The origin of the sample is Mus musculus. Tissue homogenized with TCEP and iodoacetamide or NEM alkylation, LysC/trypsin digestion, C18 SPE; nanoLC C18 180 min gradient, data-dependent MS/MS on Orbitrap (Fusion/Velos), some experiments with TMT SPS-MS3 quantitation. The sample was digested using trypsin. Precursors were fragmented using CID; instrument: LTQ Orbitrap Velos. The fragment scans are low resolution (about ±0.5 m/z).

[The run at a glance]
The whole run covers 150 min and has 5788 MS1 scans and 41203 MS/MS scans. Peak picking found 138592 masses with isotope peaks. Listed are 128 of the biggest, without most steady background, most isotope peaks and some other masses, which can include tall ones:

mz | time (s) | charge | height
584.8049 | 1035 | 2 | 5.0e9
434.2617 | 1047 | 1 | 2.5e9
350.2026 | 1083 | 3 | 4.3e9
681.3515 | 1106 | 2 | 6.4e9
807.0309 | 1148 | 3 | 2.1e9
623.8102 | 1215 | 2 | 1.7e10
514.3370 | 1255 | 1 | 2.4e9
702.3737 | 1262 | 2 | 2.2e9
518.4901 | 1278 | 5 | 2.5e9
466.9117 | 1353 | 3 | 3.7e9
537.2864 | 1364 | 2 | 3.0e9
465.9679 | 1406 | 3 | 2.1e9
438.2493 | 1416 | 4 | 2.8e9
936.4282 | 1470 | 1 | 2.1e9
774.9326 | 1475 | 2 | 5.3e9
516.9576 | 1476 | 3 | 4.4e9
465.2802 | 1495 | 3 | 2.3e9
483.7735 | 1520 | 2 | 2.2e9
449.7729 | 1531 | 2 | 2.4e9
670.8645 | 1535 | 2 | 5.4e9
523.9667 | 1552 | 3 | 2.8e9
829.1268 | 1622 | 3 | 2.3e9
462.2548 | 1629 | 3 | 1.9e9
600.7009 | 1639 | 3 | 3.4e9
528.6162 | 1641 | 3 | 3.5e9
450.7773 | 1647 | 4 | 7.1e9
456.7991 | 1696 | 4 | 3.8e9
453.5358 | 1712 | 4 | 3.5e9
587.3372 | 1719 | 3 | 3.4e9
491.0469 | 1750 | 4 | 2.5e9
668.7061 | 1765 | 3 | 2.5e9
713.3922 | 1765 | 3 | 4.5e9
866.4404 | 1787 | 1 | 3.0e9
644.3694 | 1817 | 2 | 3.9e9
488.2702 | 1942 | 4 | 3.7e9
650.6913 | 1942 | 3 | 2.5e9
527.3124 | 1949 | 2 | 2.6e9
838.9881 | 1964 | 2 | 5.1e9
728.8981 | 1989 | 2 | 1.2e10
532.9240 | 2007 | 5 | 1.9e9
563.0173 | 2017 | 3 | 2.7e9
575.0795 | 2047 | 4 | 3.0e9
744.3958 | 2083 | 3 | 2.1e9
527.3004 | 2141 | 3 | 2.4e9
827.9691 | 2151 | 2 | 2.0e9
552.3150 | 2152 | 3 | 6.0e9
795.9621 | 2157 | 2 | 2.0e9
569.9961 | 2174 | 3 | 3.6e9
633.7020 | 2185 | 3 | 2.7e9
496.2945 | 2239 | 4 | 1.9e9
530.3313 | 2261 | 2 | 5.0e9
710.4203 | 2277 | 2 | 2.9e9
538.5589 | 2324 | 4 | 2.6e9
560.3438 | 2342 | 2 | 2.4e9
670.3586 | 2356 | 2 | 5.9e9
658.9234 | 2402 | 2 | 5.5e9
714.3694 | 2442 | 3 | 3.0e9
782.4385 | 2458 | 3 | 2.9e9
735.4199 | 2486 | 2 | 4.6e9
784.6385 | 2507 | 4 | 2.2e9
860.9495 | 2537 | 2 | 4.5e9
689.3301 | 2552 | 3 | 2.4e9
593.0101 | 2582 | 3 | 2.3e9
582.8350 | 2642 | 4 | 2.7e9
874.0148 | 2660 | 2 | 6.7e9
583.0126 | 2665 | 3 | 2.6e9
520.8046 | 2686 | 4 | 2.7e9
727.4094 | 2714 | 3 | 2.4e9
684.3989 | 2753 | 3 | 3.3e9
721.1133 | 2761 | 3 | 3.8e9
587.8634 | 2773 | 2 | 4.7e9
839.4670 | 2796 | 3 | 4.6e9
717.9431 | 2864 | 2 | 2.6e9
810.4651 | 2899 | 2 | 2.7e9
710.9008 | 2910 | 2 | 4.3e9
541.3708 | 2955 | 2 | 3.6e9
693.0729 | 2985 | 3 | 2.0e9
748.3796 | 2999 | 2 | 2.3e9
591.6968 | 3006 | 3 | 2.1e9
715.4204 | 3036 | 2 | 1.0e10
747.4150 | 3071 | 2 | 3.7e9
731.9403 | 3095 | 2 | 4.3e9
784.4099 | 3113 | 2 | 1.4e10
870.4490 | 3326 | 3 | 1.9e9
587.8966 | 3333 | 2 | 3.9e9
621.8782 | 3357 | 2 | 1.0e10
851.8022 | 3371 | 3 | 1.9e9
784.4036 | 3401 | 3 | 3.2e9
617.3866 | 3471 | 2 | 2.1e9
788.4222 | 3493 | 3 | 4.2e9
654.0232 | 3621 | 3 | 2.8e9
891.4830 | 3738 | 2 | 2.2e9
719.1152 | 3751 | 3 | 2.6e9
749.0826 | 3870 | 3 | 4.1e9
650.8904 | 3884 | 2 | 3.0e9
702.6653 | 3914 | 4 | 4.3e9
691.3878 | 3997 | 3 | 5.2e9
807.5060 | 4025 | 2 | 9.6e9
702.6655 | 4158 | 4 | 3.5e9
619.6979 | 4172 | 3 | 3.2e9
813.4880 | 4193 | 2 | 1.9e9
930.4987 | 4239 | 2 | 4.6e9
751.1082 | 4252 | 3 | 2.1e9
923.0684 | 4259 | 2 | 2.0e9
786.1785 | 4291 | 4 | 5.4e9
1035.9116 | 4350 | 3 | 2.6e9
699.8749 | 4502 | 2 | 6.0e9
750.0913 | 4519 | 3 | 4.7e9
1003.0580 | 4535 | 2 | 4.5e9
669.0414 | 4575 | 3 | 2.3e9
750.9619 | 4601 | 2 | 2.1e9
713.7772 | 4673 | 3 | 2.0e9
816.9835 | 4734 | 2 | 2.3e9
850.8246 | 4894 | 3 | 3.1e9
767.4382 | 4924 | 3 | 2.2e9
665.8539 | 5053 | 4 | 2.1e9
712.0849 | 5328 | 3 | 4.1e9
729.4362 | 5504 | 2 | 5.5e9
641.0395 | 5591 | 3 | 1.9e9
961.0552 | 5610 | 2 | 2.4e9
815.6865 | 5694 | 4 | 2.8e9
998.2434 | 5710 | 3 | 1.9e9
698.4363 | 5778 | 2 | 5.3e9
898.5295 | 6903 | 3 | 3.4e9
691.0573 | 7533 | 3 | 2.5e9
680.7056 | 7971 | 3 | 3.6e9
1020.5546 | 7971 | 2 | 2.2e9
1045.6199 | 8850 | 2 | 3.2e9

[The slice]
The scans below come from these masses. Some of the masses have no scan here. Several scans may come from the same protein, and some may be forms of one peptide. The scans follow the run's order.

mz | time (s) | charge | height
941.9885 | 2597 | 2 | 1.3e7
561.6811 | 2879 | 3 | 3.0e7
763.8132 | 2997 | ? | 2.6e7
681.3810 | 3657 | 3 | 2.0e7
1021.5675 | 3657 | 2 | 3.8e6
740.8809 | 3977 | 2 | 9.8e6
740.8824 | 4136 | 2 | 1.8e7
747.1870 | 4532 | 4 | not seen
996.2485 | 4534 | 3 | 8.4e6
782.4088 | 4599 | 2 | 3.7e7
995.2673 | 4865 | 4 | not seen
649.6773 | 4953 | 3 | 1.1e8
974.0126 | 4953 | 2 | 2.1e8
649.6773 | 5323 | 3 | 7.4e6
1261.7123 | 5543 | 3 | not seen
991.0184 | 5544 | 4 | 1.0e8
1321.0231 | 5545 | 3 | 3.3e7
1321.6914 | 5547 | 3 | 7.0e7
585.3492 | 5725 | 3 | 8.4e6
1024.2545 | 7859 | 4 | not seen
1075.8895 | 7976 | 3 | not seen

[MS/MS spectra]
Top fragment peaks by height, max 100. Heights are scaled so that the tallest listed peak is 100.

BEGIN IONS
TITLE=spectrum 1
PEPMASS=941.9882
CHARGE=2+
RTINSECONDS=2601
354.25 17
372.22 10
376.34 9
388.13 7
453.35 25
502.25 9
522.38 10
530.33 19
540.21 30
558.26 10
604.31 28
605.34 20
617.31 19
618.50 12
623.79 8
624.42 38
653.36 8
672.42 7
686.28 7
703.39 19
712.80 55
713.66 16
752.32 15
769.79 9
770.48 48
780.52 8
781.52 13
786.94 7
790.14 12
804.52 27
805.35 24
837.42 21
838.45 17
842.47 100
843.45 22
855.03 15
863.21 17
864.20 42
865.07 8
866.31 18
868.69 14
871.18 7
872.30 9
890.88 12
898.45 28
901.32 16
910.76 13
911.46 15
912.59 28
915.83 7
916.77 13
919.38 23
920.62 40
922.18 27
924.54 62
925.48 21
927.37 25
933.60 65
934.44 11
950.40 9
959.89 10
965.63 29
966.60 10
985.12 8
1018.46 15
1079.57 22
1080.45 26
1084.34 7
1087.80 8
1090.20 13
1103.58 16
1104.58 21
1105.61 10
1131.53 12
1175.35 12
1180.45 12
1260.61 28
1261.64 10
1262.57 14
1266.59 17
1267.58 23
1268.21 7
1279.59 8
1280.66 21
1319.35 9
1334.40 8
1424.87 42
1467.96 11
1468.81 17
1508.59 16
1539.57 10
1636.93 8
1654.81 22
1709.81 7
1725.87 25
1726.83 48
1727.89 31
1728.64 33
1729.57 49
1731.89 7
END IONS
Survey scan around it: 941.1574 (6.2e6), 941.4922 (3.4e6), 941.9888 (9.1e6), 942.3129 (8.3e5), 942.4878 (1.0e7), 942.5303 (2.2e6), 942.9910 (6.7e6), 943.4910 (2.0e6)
Fragment matches:
376.34 y1
388.13 a2
502.25 a3
530.33 b3
604.31 y2
617.31 b4
686.28 y3-17
703.39 y3
752.32 a5
780.52 b5
804.52 y4
837.42 b6
950.40 b7
1079.57 b8
1103.58 y7
1180.45 b9
1262.57 b10-17
1266.59 y8
1279.59 b10
1467.96 y10
First choice: [TMT6plex]-GENSYGLETVC[Nethylmaleimide]K[TMT6plex] (0.99)

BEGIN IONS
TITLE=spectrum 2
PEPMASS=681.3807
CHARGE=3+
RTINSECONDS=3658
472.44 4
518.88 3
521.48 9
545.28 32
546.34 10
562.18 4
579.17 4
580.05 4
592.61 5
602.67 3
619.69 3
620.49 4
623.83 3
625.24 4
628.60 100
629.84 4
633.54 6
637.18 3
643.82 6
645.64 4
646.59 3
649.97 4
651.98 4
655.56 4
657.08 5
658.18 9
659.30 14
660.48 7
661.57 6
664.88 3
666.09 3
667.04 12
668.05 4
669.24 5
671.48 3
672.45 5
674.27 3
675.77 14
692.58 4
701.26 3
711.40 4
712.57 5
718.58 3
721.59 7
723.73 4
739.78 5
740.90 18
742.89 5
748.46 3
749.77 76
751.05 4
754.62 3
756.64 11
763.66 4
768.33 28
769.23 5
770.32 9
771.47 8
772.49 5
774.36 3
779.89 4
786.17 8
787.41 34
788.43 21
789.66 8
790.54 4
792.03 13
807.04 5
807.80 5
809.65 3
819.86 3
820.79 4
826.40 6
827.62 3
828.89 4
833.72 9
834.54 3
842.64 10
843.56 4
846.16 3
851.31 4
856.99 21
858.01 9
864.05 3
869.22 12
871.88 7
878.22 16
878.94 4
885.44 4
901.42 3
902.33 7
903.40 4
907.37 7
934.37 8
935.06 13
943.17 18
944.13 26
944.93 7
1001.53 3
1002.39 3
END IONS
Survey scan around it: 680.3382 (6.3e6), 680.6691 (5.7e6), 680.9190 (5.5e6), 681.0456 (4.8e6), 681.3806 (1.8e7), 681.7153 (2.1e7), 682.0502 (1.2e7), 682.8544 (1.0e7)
Fragment matches:
521.48 b7(2+)
545.28 b3
546.34 b3 M+1
628.60 b9(2+)
658.18 b4
659.30 y7
660.48 y7 M+1
749.77 y14(2+)
756.64 b12(2+)
787.41 y8
788.43 y8 M+1
792.03 b13(2+)
842.64 b14(2+)
878.22 b15(2+)
902.33 y9
903.40 y9 M+1
934.37 b16(2+)
1001.53 y10
First choice: [TMT6plex]-AEDLLNRVDQGAATALR (0.99)

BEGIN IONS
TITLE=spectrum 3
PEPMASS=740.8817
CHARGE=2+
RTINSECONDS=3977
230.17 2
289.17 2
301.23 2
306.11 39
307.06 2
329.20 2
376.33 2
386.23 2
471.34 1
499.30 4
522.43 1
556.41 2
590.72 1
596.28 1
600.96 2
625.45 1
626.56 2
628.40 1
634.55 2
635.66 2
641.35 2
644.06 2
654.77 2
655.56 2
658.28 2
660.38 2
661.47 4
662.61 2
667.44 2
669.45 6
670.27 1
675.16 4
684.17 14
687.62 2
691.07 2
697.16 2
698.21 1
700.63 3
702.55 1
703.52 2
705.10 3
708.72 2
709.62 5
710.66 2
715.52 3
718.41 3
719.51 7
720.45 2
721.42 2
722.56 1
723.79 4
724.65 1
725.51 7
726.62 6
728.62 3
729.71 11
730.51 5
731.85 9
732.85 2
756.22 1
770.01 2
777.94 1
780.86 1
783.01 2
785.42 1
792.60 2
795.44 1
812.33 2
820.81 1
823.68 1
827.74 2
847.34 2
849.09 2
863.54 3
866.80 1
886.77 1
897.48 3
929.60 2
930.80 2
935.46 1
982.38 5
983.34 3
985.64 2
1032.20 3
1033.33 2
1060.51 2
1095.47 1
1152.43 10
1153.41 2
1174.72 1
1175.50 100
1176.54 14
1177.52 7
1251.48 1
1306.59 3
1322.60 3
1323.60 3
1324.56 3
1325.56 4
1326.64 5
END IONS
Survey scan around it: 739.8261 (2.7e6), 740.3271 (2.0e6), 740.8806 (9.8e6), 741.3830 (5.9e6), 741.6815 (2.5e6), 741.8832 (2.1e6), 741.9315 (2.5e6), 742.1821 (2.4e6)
Fragment matches:
306.11 y2
329.20 b1
386.23 b2
499.30 b3
556.41 b4
669.45 b5
670.27 b5 M+1
731.85 precursor-18(2+)
812.33 y5
897.48 b6
982.38 y7
983.34 y7 M+1
1152.43 y9
1153.41 y9 M+1
1175.50 b8
1176.54 b8 M+1
1306.59 b9
First choice: [TMT6plex]-VGLGIC[Nethylmaleimide]YDMR (0.99)

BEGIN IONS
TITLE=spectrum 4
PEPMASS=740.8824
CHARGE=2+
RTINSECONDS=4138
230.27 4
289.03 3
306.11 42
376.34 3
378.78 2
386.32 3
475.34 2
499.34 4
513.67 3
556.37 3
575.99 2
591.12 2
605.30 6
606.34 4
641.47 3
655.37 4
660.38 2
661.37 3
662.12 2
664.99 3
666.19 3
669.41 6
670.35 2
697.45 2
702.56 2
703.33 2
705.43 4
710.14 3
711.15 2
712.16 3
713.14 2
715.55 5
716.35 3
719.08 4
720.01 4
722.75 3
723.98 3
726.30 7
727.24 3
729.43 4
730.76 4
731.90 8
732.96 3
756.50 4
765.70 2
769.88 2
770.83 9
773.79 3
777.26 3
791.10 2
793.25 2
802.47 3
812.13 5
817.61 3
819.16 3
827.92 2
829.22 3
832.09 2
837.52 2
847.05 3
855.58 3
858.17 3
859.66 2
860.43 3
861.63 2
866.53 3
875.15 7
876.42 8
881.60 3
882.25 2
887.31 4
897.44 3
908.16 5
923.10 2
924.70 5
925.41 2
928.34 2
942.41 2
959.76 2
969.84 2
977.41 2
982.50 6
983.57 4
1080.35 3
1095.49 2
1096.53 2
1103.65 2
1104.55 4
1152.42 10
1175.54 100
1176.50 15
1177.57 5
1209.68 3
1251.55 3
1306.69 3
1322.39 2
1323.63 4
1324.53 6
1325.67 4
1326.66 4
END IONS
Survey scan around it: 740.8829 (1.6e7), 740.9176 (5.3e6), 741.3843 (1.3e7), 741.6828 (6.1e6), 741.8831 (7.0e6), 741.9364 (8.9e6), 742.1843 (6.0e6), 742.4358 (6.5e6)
Same precursor as scan 3, but 3 min later. Recurring here: that scan's b3, b4, b5, b6, b8, b9, y2 and y9.
Fragment matches:
306.11 y2
386.32 b2
499.34 b3
556.37 b4
669.41 b5
670.35 b5 M+1
731.90 precursor-18(2+)
897.44 b6
1095.49 y8
1152.42 y9
1175.54 b8
1176.50 b8 M+1
1306.69 b9
First choice: [TMT6plex]-VGLGIC[Nethylmaleimide]YDMR (0.99)

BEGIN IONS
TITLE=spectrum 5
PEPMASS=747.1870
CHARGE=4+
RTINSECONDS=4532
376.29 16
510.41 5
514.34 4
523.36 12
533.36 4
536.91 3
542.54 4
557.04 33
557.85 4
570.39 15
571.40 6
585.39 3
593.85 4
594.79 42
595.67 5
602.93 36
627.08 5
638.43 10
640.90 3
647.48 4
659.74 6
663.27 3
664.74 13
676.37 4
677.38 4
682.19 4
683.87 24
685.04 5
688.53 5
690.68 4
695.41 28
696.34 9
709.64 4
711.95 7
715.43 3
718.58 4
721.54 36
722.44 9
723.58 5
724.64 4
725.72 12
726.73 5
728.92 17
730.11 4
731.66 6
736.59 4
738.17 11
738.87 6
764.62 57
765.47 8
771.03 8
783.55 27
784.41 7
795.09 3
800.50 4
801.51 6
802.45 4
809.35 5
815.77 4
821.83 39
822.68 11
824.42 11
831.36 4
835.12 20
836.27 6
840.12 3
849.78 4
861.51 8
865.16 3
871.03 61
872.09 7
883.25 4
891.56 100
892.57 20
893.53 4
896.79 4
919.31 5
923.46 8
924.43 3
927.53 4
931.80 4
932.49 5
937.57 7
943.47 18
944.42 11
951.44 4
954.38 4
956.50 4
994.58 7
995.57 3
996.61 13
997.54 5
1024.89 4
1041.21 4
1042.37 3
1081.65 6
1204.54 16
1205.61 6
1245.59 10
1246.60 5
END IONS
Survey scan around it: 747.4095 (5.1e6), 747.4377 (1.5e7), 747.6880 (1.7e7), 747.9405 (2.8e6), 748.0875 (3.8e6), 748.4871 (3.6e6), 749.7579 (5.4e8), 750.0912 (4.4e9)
Fragment matches:
376.29 y1
523.36 y2
557.04 b11(3+)
594.79 b12(3+)
602.93 y9(2+)
638.43 y3
664.74 b14(3+)
677.38 y4-18
683.87 b15(3+)
695.41 y4
696.34 y4 M+1
721.54 b9(2+) or b16(3+)
771.03 b10(2+)
783.55 b18(3+)
821.83 b19(3+)
824.42 y5
835.12 b11(2+)
871.03 b20(3+)
891.56 b12(2+)
937.57 y6
994.58 y7
995.57 y7 M+1
996.61 b14(2+)
1081.65 b16(2+)
1204.54 y9
1205.61 y9 M+1
First choice: [TMT6plex]-SK[TMT6plex]LNHNAAFVQIPIGLEGDFK[TMT6plex] (0.99)

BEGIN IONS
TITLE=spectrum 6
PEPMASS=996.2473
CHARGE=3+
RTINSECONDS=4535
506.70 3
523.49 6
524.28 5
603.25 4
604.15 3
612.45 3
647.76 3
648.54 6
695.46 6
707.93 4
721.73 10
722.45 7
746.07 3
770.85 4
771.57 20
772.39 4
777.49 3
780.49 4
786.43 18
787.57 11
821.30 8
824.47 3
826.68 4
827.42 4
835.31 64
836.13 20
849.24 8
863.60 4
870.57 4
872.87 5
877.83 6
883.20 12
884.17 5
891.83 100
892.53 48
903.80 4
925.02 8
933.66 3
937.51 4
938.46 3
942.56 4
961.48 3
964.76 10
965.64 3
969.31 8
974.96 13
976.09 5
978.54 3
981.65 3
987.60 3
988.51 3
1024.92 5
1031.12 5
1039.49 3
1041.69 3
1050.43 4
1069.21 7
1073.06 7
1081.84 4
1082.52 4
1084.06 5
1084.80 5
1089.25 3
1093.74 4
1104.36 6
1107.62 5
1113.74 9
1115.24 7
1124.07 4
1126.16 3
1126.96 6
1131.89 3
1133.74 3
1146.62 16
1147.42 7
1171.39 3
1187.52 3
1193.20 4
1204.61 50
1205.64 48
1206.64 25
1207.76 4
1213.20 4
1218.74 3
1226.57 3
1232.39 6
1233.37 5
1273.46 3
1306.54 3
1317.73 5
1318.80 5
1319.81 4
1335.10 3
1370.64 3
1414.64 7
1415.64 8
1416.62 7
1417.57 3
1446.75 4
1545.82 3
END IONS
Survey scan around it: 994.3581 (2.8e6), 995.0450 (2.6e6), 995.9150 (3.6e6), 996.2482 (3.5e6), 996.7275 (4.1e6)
Fragment matches:
523.49 y2
695.46 y4
721.73 b16(3+) or b9(2+)
824.47 y5
835.31 b11(2+)
891.83 b12(2+)
937.51 y6
974.96 y16(2+)
1107.62 y8
1146.62 b17(2+)
1204.61 y9
1205.64 y9 M+1
1317.73 y10
1318.80 y10 M+1
First choice: [TMT6plex]-SK[TMT6plex]LNHNAAFVQIPIGLEGDFK[TMT6plex] selected as M+1 (0.85); alternatively something unlisted (0.15)

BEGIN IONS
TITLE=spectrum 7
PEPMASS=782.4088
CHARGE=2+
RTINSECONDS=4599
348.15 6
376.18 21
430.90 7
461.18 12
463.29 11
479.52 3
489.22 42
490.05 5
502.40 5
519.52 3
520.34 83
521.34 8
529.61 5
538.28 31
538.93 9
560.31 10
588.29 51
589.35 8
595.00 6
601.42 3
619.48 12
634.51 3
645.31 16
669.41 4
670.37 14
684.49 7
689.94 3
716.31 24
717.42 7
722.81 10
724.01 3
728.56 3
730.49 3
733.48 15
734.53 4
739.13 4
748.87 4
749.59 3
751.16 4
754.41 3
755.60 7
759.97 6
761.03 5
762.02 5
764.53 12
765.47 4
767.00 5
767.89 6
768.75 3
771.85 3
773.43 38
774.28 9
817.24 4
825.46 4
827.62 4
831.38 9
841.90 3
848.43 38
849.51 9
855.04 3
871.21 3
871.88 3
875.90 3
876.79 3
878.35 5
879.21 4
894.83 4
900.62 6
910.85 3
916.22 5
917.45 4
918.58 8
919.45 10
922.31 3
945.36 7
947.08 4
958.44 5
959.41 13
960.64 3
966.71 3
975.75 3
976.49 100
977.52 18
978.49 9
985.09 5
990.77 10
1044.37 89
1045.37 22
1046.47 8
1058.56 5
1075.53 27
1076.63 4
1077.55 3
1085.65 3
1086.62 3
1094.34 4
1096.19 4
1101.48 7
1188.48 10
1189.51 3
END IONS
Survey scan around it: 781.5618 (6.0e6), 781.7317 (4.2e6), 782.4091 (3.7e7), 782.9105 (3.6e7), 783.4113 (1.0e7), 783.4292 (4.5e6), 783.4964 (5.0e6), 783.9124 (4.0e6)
Fragment matches:
348.15 a2
376.18 b2 or y1
461.18 a3
463.29 y2
489.22 b3
490.05 b3 M+1
520.34 y3
521.34 y3 M+1
538.28 y9(2+)
560.31 a4
588.29 b4
589.35 b4 M+1
619.48 y4
645.31 b5
716.31 b6
717.42 b6 M+1
733.48 y5
734.53 y5 M+1
773.43 precursor-18(2+)
831.38 b7
848.43 y6
849.51 y6 M+1
919.45 y7
945.36 b8
958.44 y8-18
959.41 y8-17
976.49 y8
977.52 y8 M+1
1044.37 b9
1045.37 b9 M+1
1058.56 y9-17
1075.53 y9
1076.63 y9 M+1
1101.48 b10
1188.48 b11
1189.51 b11 M+1
First choice: C[Nethylmaleimide]FIVGADNVGSK[TMT6plex] (0.99)

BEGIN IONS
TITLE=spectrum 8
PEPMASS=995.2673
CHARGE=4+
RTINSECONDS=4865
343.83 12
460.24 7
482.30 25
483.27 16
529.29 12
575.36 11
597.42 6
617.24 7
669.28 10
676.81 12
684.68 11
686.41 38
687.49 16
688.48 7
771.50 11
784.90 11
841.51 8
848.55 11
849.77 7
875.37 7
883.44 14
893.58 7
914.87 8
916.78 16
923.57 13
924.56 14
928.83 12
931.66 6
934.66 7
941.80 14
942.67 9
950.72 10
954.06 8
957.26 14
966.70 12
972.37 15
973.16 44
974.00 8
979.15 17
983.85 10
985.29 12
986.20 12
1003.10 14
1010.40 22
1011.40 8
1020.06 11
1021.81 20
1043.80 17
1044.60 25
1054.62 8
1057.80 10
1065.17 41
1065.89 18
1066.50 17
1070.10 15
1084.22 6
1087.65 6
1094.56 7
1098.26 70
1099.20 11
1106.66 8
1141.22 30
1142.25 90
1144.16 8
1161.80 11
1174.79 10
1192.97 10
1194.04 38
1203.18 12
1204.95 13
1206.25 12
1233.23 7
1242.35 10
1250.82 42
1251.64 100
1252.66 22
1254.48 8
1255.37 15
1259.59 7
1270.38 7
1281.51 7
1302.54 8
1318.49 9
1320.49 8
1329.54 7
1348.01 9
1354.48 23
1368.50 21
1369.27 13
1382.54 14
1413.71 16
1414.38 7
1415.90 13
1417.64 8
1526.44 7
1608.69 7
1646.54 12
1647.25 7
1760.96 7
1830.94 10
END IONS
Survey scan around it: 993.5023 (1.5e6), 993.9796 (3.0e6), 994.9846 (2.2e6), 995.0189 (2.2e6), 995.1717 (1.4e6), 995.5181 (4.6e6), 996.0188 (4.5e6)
Fragment matches:
343.83 y4(2+)
529.29 b3
686.41 y4
687.49 y4 M+1
848.55 y12(2+)
1043.80 b14(2+)
1106.66 b8
1254.48 b18(2+)
1354.48 b20(2+)
1368.50 b10
1646.54 b24(2+)
First choice: [TMT6plex]-DALPEYSTFDVNM[Oxidation]K[TMT6plex]PVPQEAC[Nethylmaleimide]QEVPVNK[TMT6plex] selected as M+1 (0.65); alternatively [TMT6plex]-DALPEYSTFDVNMK[TMT6plex]P[Oxidation]VPQEAC[Nethylmaleimide]QEVPVNK[TMT6plex] selected as M+1 (0.05); alternatively [TMT6plex]-DALP[Oxidation]EYSTFDVNMK[TMT6plex]PVPQEAC[Nethylmaleimide]QEVPVNK[TMT6plex] selected as M+1 (0.05); alternatively something unlisted (0.25)
Positional isomers that this scan does not fully resolve.

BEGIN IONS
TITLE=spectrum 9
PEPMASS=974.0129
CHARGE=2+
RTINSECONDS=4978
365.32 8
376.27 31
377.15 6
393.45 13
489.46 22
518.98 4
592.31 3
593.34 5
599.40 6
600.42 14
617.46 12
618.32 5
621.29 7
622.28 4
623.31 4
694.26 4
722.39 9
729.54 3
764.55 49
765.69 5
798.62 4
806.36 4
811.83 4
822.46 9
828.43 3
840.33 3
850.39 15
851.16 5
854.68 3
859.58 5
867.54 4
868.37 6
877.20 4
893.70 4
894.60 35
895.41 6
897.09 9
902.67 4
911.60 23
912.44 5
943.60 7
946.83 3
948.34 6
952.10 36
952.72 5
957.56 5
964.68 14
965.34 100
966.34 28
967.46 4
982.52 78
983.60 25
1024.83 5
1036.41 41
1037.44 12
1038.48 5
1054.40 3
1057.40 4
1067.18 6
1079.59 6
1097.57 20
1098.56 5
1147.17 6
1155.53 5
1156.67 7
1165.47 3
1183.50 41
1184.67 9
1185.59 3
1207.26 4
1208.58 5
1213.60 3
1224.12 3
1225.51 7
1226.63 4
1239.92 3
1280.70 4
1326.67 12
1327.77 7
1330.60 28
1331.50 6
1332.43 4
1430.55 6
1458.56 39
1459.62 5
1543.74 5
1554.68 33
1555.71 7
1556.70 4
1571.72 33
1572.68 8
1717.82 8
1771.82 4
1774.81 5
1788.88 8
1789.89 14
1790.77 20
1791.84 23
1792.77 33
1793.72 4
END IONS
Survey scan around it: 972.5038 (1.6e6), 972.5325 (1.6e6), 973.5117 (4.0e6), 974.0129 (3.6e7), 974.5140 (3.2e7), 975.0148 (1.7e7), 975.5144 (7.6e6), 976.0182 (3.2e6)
Fragment matches:
365.32 a1
376.27 y1
377.15 y1 M+1
393.45 b1
489.46 y2
593.34 a2
599.40 y3-18
600.42 y3-17
617.46 y3
618.32 y3 M+1
621.29 b2
694.26 a3
722.39 b3
764.55 y4
765.69 y4 M+1
822.46 a4
850.39 b4
911.60 y5
912.44 y5 M+1
948.34 b5-17
982.52 y6
983.60 y6 M+1
1036.41 b6
1037.44 b6 M+1
1079.59 y7-18
1097.57 y7
1098.56 y7 M+1
1155.53 a7
1165.47 b7-18
1183.50 b7
1184.67 b7 M+1
1208.58 y8-17
1326.67 y9
1327.77 y9 M+1
1330.60 b8
1331.50 b8 M+1
1458.56 b9
1459.62 b9 M+1
1543.74 a10
1554.68 y10
1555.71 y10 M+1
1571.72 b10
1572.68 b10 M+1
First choice: [TMT6plex]-YC[Nethylmaleimide]TQDAFFQIK[TMT6plex] (0.99)

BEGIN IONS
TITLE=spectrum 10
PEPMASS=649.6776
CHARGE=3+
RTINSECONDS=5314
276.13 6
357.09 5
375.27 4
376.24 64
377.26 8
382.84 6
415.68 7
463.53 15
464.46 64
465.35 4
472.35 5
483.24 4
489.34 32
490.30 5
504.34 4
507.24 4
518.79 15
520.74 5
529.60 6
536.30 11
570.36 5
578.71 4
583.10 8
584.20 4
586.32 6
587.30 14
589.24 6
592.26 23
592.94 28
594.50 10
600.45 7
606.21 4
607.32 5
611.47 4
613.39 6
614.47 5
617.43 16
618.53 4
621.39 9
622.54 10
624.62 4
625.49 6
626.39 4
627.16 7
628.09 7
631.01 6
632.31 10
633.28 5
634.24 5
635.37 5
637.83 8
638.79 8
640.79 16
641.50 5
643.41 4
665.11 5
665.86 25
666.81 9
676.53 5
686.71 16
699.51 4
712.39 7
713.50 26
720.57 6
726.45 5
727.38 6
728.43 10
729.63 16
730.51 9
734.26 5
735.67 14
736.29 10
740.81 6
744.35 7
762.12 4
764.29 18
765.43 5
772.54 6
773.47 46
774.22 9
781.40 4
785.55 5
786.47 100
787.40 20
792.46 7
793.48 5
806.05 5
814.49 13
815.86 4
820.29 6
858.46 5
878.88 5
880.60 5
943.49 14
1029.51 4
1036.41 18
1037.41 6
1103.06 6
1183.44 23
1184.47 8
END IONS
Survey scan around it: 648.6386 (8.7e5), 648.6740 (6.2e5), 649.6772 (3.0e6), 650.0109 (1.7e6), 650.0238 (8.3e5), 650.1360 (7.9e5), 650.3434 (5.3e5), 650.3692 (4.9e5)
The same neutral mass as scan 9, at another charge, but 6 min later. The peaks in common include scan 9's b2, b6, b7, y1, y2 and y3.
Fragment matches:
376.24 y1
377.26 y1 M+1
489.34 y2
490.30 y2 M+1
518.79 b6(2+)
592.26 b7(2+)
613.39 y8(2+)
617.43 y3
618.53 y3 M+1
621.39 b2
665.86 b8(2+)
786.47 b10(2+)
1036.41 b6
1037.41 b6 M+1
1183.44 b7
1184.47 b7 M+1
First choice: [TMT6plex]-YC[Nethylmaleimide]TQDAFFQIK[TMT6plex] (0.99)

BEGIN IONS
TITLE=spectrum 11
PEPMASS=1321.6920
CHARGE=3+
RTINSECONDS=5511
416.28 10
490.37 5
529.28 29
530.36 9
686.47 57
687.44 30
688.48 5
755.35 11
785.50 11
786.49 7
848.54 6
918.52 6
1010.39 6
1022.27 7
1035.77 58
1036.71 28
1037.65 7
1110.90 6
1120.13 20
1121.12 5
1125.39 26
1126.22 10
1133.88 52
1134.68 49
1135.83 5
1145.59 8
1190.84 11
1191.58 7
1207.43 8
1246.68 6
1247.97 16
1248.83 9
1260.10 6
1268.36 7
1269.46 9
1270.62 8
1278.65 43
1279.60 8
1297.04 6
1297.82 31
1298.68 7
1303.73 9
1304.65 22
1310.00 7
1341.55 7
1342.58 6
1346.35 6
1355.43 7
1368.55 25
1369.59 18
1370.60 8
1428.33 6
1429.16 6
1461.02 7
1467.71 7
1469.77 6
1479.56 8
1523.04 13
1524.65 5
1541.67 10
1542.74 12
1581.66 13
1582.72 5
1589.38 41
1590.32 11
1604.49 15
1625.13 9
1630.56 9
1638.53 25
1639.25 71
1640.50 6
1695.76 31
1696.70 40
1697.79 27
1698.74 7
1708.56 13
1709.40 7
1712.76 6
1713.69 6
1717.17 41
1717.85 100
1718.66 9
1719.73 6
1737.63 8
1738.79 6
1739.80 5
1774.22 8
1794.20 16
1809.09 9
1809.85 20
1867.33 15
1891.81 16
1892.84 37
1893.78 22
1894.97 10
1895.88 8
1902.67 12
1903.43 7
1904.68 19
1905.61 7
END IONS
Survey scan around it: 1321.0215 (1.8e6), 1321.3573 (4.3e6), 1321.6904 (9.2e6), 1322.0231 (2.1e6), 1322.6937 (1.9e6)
Fragment matches:
416.28 b2
490.37 y2
529.28 b3
530.36 b3 M+1
686.47 y4
687.44 y4 M+1
755.35 b5
785.50 y5
786.49 y5 M+1
848.54 y12(2+)
918.52 b6
1035.77 b14(2+)
1125.39 y15(2+) or b16-18(2+)
1133.88 b16(2+)
1190.84 y16(2+)
1246.68 b18(2+)
1247.97 y17(2+)
1297.82 y18(2+)
1341.55 y9
1342.58 y9 M+1
1355.43 y19(2+)
1368.55 b10
1369.59 b10 M+1
1467.71 b11
1479.56 y21(2+)
1523.04 y22(2+)
1524.65 b22(2+)
1581.66 y11-17
1589.38 b23(2+)
1604.49 y23(2+)
1639.25 b24(2+)
1695.76 y12
1696.70 b13-17
1697.79 b13-17 M+1
1717.85 y25(2+)
1774.22 y26(2+)
1794.20 b27(2+)
1809.85 y27(2+)
1891.81 y14
First choice: [TMT6plex]-DALPEYSTFDVN[Deamidated]MK[TMT6plex]PVPQEAC[Nethylmaleimide]QEVPVNK[TMT6plex] selected as M+1 (0.70); alternatively [TMT6plex]-DALPEYSTFDVNMK[TMT6plex]PVPQ[Deamidated]EAC[Nethylmaleimide]QEVPVNK[TMT6plex] selected as M+1 (0.20)

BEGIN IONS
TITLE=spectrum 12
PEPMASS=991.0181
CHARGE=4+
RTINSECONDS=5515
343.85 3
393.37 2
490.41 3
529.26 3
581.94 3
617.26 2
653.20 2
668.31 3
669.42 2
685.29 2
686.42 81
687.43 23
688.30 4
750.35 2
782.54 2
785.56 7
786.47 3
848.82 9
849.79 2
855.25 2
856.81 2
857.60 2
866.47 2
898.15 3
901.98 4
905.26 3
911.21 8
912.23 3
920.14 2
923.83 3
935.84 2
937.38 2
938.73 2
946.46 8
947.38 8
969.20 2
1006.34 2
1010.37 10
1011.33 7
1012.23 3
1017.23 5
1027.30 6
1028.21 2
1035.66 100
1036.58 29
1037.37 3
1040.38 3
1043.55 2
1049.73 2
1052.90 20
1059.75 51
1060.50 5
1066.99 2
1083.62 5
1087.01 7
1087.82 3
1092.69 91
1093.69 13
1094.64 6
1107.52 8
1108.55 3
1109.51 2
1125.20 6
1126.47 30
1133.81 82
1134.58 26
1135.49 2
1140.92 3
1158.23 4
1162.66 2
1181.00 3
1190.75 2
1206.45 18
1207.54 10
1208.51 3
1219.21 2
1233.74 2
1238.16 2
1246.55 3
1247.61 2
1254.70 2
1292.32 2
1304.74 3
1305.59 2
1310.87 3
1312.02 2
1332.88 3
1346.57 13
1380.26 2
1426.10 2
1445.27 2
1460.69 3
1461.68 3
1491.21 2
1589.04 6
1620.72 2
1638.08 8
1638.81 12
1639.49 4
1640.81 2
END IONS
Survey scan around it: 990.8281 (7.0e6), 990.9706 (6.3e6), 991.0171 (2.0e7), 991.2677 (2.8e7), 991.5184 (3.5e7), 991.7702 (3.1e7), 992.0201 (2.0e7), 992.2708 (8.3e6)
Fragment matches:
490.41 y2
529.26 b3
686.42 y4
687.43 y4 M+1
785.56 y5
786.47 y5 M+1
848.82 y12(2+)
1035.66 b14(2+)
1133.81 b16(2+)
1190.75 y16(2+)
1206.45 y27(3+)
1310.87 b19(2+)
1346.57 b20(2+)
First choice: [TMT6plex]-DALPEYSTFDVNMK[TMT6plex]PVPQEAC[Nethylmaleimide]QEVPVNK[TMT6plex] (0.99)

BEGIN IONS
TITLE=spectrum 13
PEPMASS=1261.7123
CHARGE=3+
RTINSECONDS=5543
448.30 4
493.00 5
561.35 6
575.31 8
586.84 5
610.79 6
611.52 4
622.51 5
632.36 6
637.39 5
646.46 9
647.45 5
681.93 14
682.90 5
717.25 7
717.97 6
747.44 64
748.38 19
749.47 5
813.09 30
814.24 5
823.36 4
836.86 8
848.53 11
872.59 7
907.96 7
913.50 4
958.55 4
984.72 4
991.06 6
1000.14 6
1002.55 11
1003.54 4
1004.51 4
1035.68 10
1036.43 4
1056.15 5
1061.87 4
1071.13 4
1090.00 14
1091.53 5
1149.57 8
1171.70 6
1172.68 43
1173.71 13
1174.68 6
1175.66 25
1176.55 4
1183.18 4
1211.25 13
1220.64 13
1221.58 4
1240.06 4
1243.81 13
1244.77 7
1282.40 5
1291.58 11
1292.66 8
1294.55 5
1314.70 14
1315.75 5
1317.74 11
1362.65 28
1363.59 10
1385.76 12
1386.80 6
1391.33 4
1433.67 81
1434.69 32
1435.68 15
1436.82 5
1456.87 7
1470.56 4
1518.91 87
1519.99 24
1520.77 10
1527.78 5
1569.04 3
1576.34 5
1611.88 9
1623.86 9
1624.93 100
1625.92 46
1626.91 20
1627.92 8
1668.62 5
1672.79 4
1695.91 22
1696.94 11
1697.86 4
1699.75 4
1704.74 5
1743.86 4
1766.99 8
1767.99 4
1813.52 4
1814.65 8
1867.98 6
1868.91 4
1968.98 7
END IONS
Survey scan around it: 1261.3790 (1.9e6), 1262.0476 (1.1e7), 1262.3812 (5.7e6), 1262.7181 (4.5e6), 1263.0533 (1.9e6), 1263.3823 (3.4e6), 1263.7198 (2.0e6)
Fragment matches:
448.30 b2
561.35 b3
586.84 y7(2+)
632.36 b4
646.46 b11(2+)
681.93 b12(2+)
747.44 b5
748.38 b5 M+1
813.09 y13(2+)
848.53 y14(2+)
872.59 b17(2+)
907.96 b18(2+)
913.50 b7-18
958.55 b19(2+)
1002.55 b8
1003.54 b8 M+1
1035.68 b21-18(2+)
1056.15 y19(2+)
1091.53 y20(2+)
1149.57 b9
1172.68 y7
1173.71 y7 M+1
1175.66 y22(2+)
1211.25 y23(2+)
1220.64 b10
1221.58 b10 M+1
1243.81 y8
1244.77 y8 M+1
1282.40 y25(2+)
1291.58 b11
1292.66 b11 M+1
1314.70 y9
1315.75 y9 M+1
1317.74 y26(2+)
1362.65 b12
1363.59 b12 M+1
1385.76 y10
1386.80 y10 M+1
1391.33 y27(2+)
1433.67 b13
1434.69 b13 M+1
1456.87 y11
1518.91 y30(2+)
1527.78 y12
1569.04 b31(2+)
1576.34 y31(2+)
1611.88 y32(2+)
1624.93 y13
1625.92 y13 M+1
1672.79 b16
1695.91 y14
1696.94 y14 M+1
1743.86 b17
1766.99 y15
1767.99 y15 M+1
1867.98 y16
1868.91 y16 M+1
First choice: [TMT6plex]-AFLADPSAFAAAAPAAAATTAAPAAAAAPAK[TMT6plex]AEAK[TMT6plex] (0.99)

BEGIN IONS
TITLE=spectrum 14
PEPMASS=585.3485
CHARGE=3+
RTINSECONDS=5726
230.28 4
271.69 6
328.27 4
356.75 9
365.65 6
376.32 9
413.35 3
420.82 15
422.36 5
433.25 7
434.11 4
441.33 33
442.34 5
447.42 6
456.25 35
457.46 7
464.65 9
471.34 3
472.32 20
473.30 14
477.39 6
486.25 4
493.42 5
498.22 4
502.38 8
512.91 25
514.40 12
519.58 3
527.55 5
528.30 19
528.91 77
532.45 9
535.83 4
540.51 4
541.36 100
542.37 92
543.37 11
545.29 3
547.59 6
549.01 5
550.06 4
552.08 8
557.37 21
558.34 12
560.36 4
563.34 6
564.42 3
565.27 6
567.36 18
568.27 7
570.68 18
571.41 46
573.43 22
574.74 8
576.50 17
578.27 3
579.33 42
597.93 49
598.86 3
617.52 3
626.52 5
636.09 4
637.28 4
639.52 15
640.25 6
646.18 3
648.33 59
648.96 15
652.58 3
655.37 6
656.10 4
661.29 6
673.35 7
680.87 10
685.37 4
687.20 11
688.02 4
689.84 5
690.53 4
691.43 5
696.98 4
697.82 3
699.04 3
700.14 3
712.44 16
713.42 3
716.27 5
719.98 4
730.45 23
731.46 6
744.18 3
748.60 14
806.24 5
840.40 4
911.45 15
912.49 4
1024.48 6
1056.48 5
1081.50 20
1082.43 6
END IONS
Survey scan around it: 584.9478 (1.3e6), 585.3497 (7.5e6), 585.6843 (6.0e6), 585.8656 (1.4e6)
Fragment matches: -
First choice: no reliable match

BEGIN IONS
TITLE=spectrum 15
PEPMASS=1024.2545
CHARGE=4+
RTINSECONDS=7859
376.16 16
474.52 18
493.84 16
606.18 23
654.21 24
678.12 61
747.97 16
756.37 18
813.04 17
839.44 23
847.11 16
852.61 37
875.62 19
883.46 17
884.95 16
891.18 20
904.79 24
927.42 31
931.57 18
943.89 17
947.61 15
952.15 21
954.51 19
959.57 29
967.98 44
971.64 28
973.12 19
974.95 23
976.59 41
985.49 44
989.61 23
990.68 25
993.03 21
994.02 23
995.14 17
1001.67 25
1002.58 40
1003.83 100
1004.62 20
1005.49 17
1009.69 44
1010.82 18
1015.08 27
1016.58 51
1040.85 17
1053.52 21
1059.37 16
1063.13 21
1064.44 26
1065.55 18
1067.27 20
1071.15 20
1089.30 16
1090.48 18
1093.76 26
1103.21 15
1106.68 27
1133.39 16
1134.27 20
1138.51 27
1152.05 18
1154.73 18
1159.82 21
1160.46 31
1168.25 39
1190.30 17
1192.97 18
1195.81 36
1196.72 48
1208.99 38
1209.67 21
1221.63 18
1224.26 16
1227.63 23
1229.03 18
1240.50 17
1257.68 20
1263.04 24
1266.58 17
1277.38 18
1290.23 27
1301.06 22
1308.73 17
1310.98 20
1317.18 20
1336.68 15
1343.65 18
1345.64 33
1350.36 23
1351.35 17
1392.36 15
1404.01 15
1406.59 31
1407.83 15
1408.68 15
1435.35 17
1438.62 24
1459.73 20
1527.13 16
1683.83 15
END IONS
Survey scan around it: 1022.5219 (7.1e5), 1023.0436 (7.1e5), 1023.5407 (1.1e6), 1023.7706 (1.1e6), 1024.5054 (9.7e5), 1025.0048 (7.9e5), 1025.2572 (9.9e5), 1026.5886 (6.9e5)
Fragment matches: -
First choice: unassigned

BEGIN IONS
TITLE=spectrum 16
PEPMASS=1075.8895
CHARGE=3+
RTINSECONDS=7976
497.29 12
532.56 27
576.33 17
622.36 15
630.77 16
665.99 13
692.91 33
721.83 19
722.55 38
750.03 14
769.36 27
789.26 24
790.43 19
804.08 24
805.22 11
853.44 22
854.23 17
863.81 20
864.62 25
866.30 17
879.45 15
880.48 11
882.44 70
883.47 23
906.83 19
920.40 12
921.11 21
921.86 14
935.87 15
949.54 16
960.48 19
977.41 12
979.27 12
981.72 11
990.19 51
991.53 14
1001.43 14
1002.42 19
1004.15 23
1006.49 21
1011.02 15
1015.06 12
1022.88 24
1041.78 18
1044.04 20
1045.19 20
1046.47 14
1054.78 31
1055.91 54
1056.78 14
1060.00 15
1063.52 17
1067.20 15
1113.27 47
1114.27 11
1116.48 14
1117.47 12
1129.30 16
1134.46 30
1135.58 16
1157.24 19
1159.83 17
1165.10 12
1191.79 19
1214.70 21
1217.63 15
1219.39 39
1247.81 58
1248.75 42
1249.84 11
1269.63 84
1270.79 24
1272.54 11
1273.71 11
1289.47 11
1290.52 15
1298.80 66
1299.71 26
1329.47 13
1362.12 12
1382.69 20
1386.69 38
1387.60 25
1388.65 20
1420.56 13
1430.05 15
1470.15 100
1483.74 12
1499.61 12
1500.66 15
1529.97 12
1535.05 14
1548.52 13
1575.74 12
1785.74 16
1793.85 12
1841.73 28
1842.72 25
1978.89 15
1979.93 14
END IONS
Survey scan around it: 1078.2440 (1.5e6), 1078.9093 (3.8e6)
Fragment matches:
692.91 b10(2+)
721.83 y20(3+) or b11(2+)
789.26 y6
863.81 b13(2+)
864.62 y15(2+)
879.45 b5
880.48 b5 M+1
920.40 b14(2+)
977.41 b16(2+)
990.19 y18(2+)
1001.43 y8
1055.91 b18(2+)
1063.52 b7
1113.27 b19(2+)
1116.48 y9
1134.46 b8
1135.58 b8 M+1
1219.39 b21(2+)
1247.81 b9
1248.75 b9 M+1
1272.54 y11
1273.71 y11 M+1
1329.47 y12
1386.69 y13
1387.60 y13 M+1
1470.15 b25(2+)
1499.61 y14 or y26(2+)
1841.73 y17
1842.72 y17 M+1
1978.89 y18
1979.93 y18 M+1
First choice: C[Nethylmaleimide]PK[TMT6plex]PVIAAIHGGC[Nethylmaleimide]IGGGVDLVSAC[Nethylmaleimide]DIR (0.99)

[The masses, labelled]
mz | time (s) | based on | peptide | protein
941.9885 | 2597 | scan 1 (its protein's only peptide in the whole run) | [TMT6plex]-GENSYGLETVC[Nethylmaleimide]K[TMT6plex] | Mtmr2 (rests on one peptide)
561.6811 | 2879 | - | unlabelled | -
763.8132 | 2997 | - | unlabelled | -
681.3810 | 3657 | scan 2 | [TMT6plex]-AEDLLNRVDQGAATALR | Golga5
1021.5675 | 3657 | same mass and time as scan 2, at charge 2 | [TMT6plex]-AEDLLNRVDQGAATALR | Golga5
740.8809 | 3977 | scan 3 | [TMT6plex]-VGLGIC[Nethylmaleimide]YDMR | Nit2
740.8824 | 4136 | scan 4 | [TMT6plex]-VGLGIC[Nethylmaleimide]YDMR | Nit2
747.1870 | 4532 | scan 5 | [TMT6plex]-SK[TMT6plex]LNHNAAFVQIPIGLEGDFK[TMT6plex] | Gfm1
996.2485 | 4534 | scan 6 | [TMT6plex]-SK[TMT6plex]LNHNAAFVQIPIGLEGDFK[TMT6plex] selected as M+1 | Gfm1
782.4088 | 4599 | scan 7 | C[Nethylmaleimide]FIVGADNVGSK[TMT6plex] | Rplp0
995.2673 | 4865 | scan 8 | [TMT6plex]-DALPEYSTFDVNM[Oxidation]K[TMT6plex]PVPQEAC[Nethylmaleimide]QEVPVNK[TMT6plex] selected as M+1 (uncertain) | Mrpl19, if the peptide is right
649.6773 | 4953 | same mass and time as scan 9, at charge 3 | [TMT6plex]-YC[Nethylmaleimide]TQDAFFQIK[TMT6plex] | Ech1
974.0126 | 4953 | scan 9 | [TMT6plex]-YC[Nethylmaleimide]TQDAFFQIK[TMT6plex] | Ech1
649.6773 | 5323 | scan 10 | [TMT6plex]-YC[Nethylmaleimide]TQDAFFQIK[TMT6plex] | Ech1
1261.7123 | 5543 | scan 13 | [TMT6plex]-AFLADPSAFAAAAPAAAATTAAPAAAAAPAK[TMT6plex]AEAK[TMT6plex] | Rplp0
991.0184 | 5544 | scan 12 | [TMT6plex]-DALPEYSTFDVNMK[TMT6plex]PVPQEAC[Nethylmaleimide]QEVPVNK[TMT6plex] | Mrpl19
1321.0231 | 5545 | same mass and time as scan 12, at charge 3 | [TMT6plex]-DALPEYSTFDVNMK[TMT6plex]PVPQEAC[Nethylmaleimide]QEVPVNK[TMT6plex] | Mrpl19
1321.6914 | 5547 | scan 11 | [TMT6plex]-DALPEYSTFDVN[Deamidated]MK[TMT6plex]PVPQEAC[Nethylmaleimide]QEVPVNK[TMT6plex] selected as M+1 (uncertain) | Mrpl19
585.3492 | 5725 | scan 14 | unlabelled | -
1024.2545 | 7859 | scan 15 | unlabelled | -
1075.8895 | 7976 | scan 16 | C[Nethylmaleimide]PK[TMT6plex]PVIAAIHGGC[Nethylmaleimide]IGGGVDLVSAC[Nethylmaleimide]DIR | Ech1

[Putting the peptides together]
- Scans 7 and 13: 2 peptides of Large ribosomal subunit protein uL10 (Rplp0, P14869). These scans cover residues 27-38 and 267-301 of its 317 residues.
- Scans 9, 10 and 16: 2 peptides of Delta(3,5)-Delta(2,4)-dienoyl-CoA isomerase, mitochondrial (Ech1, O35459). These scans cover residues 158-195 of its 327 residues.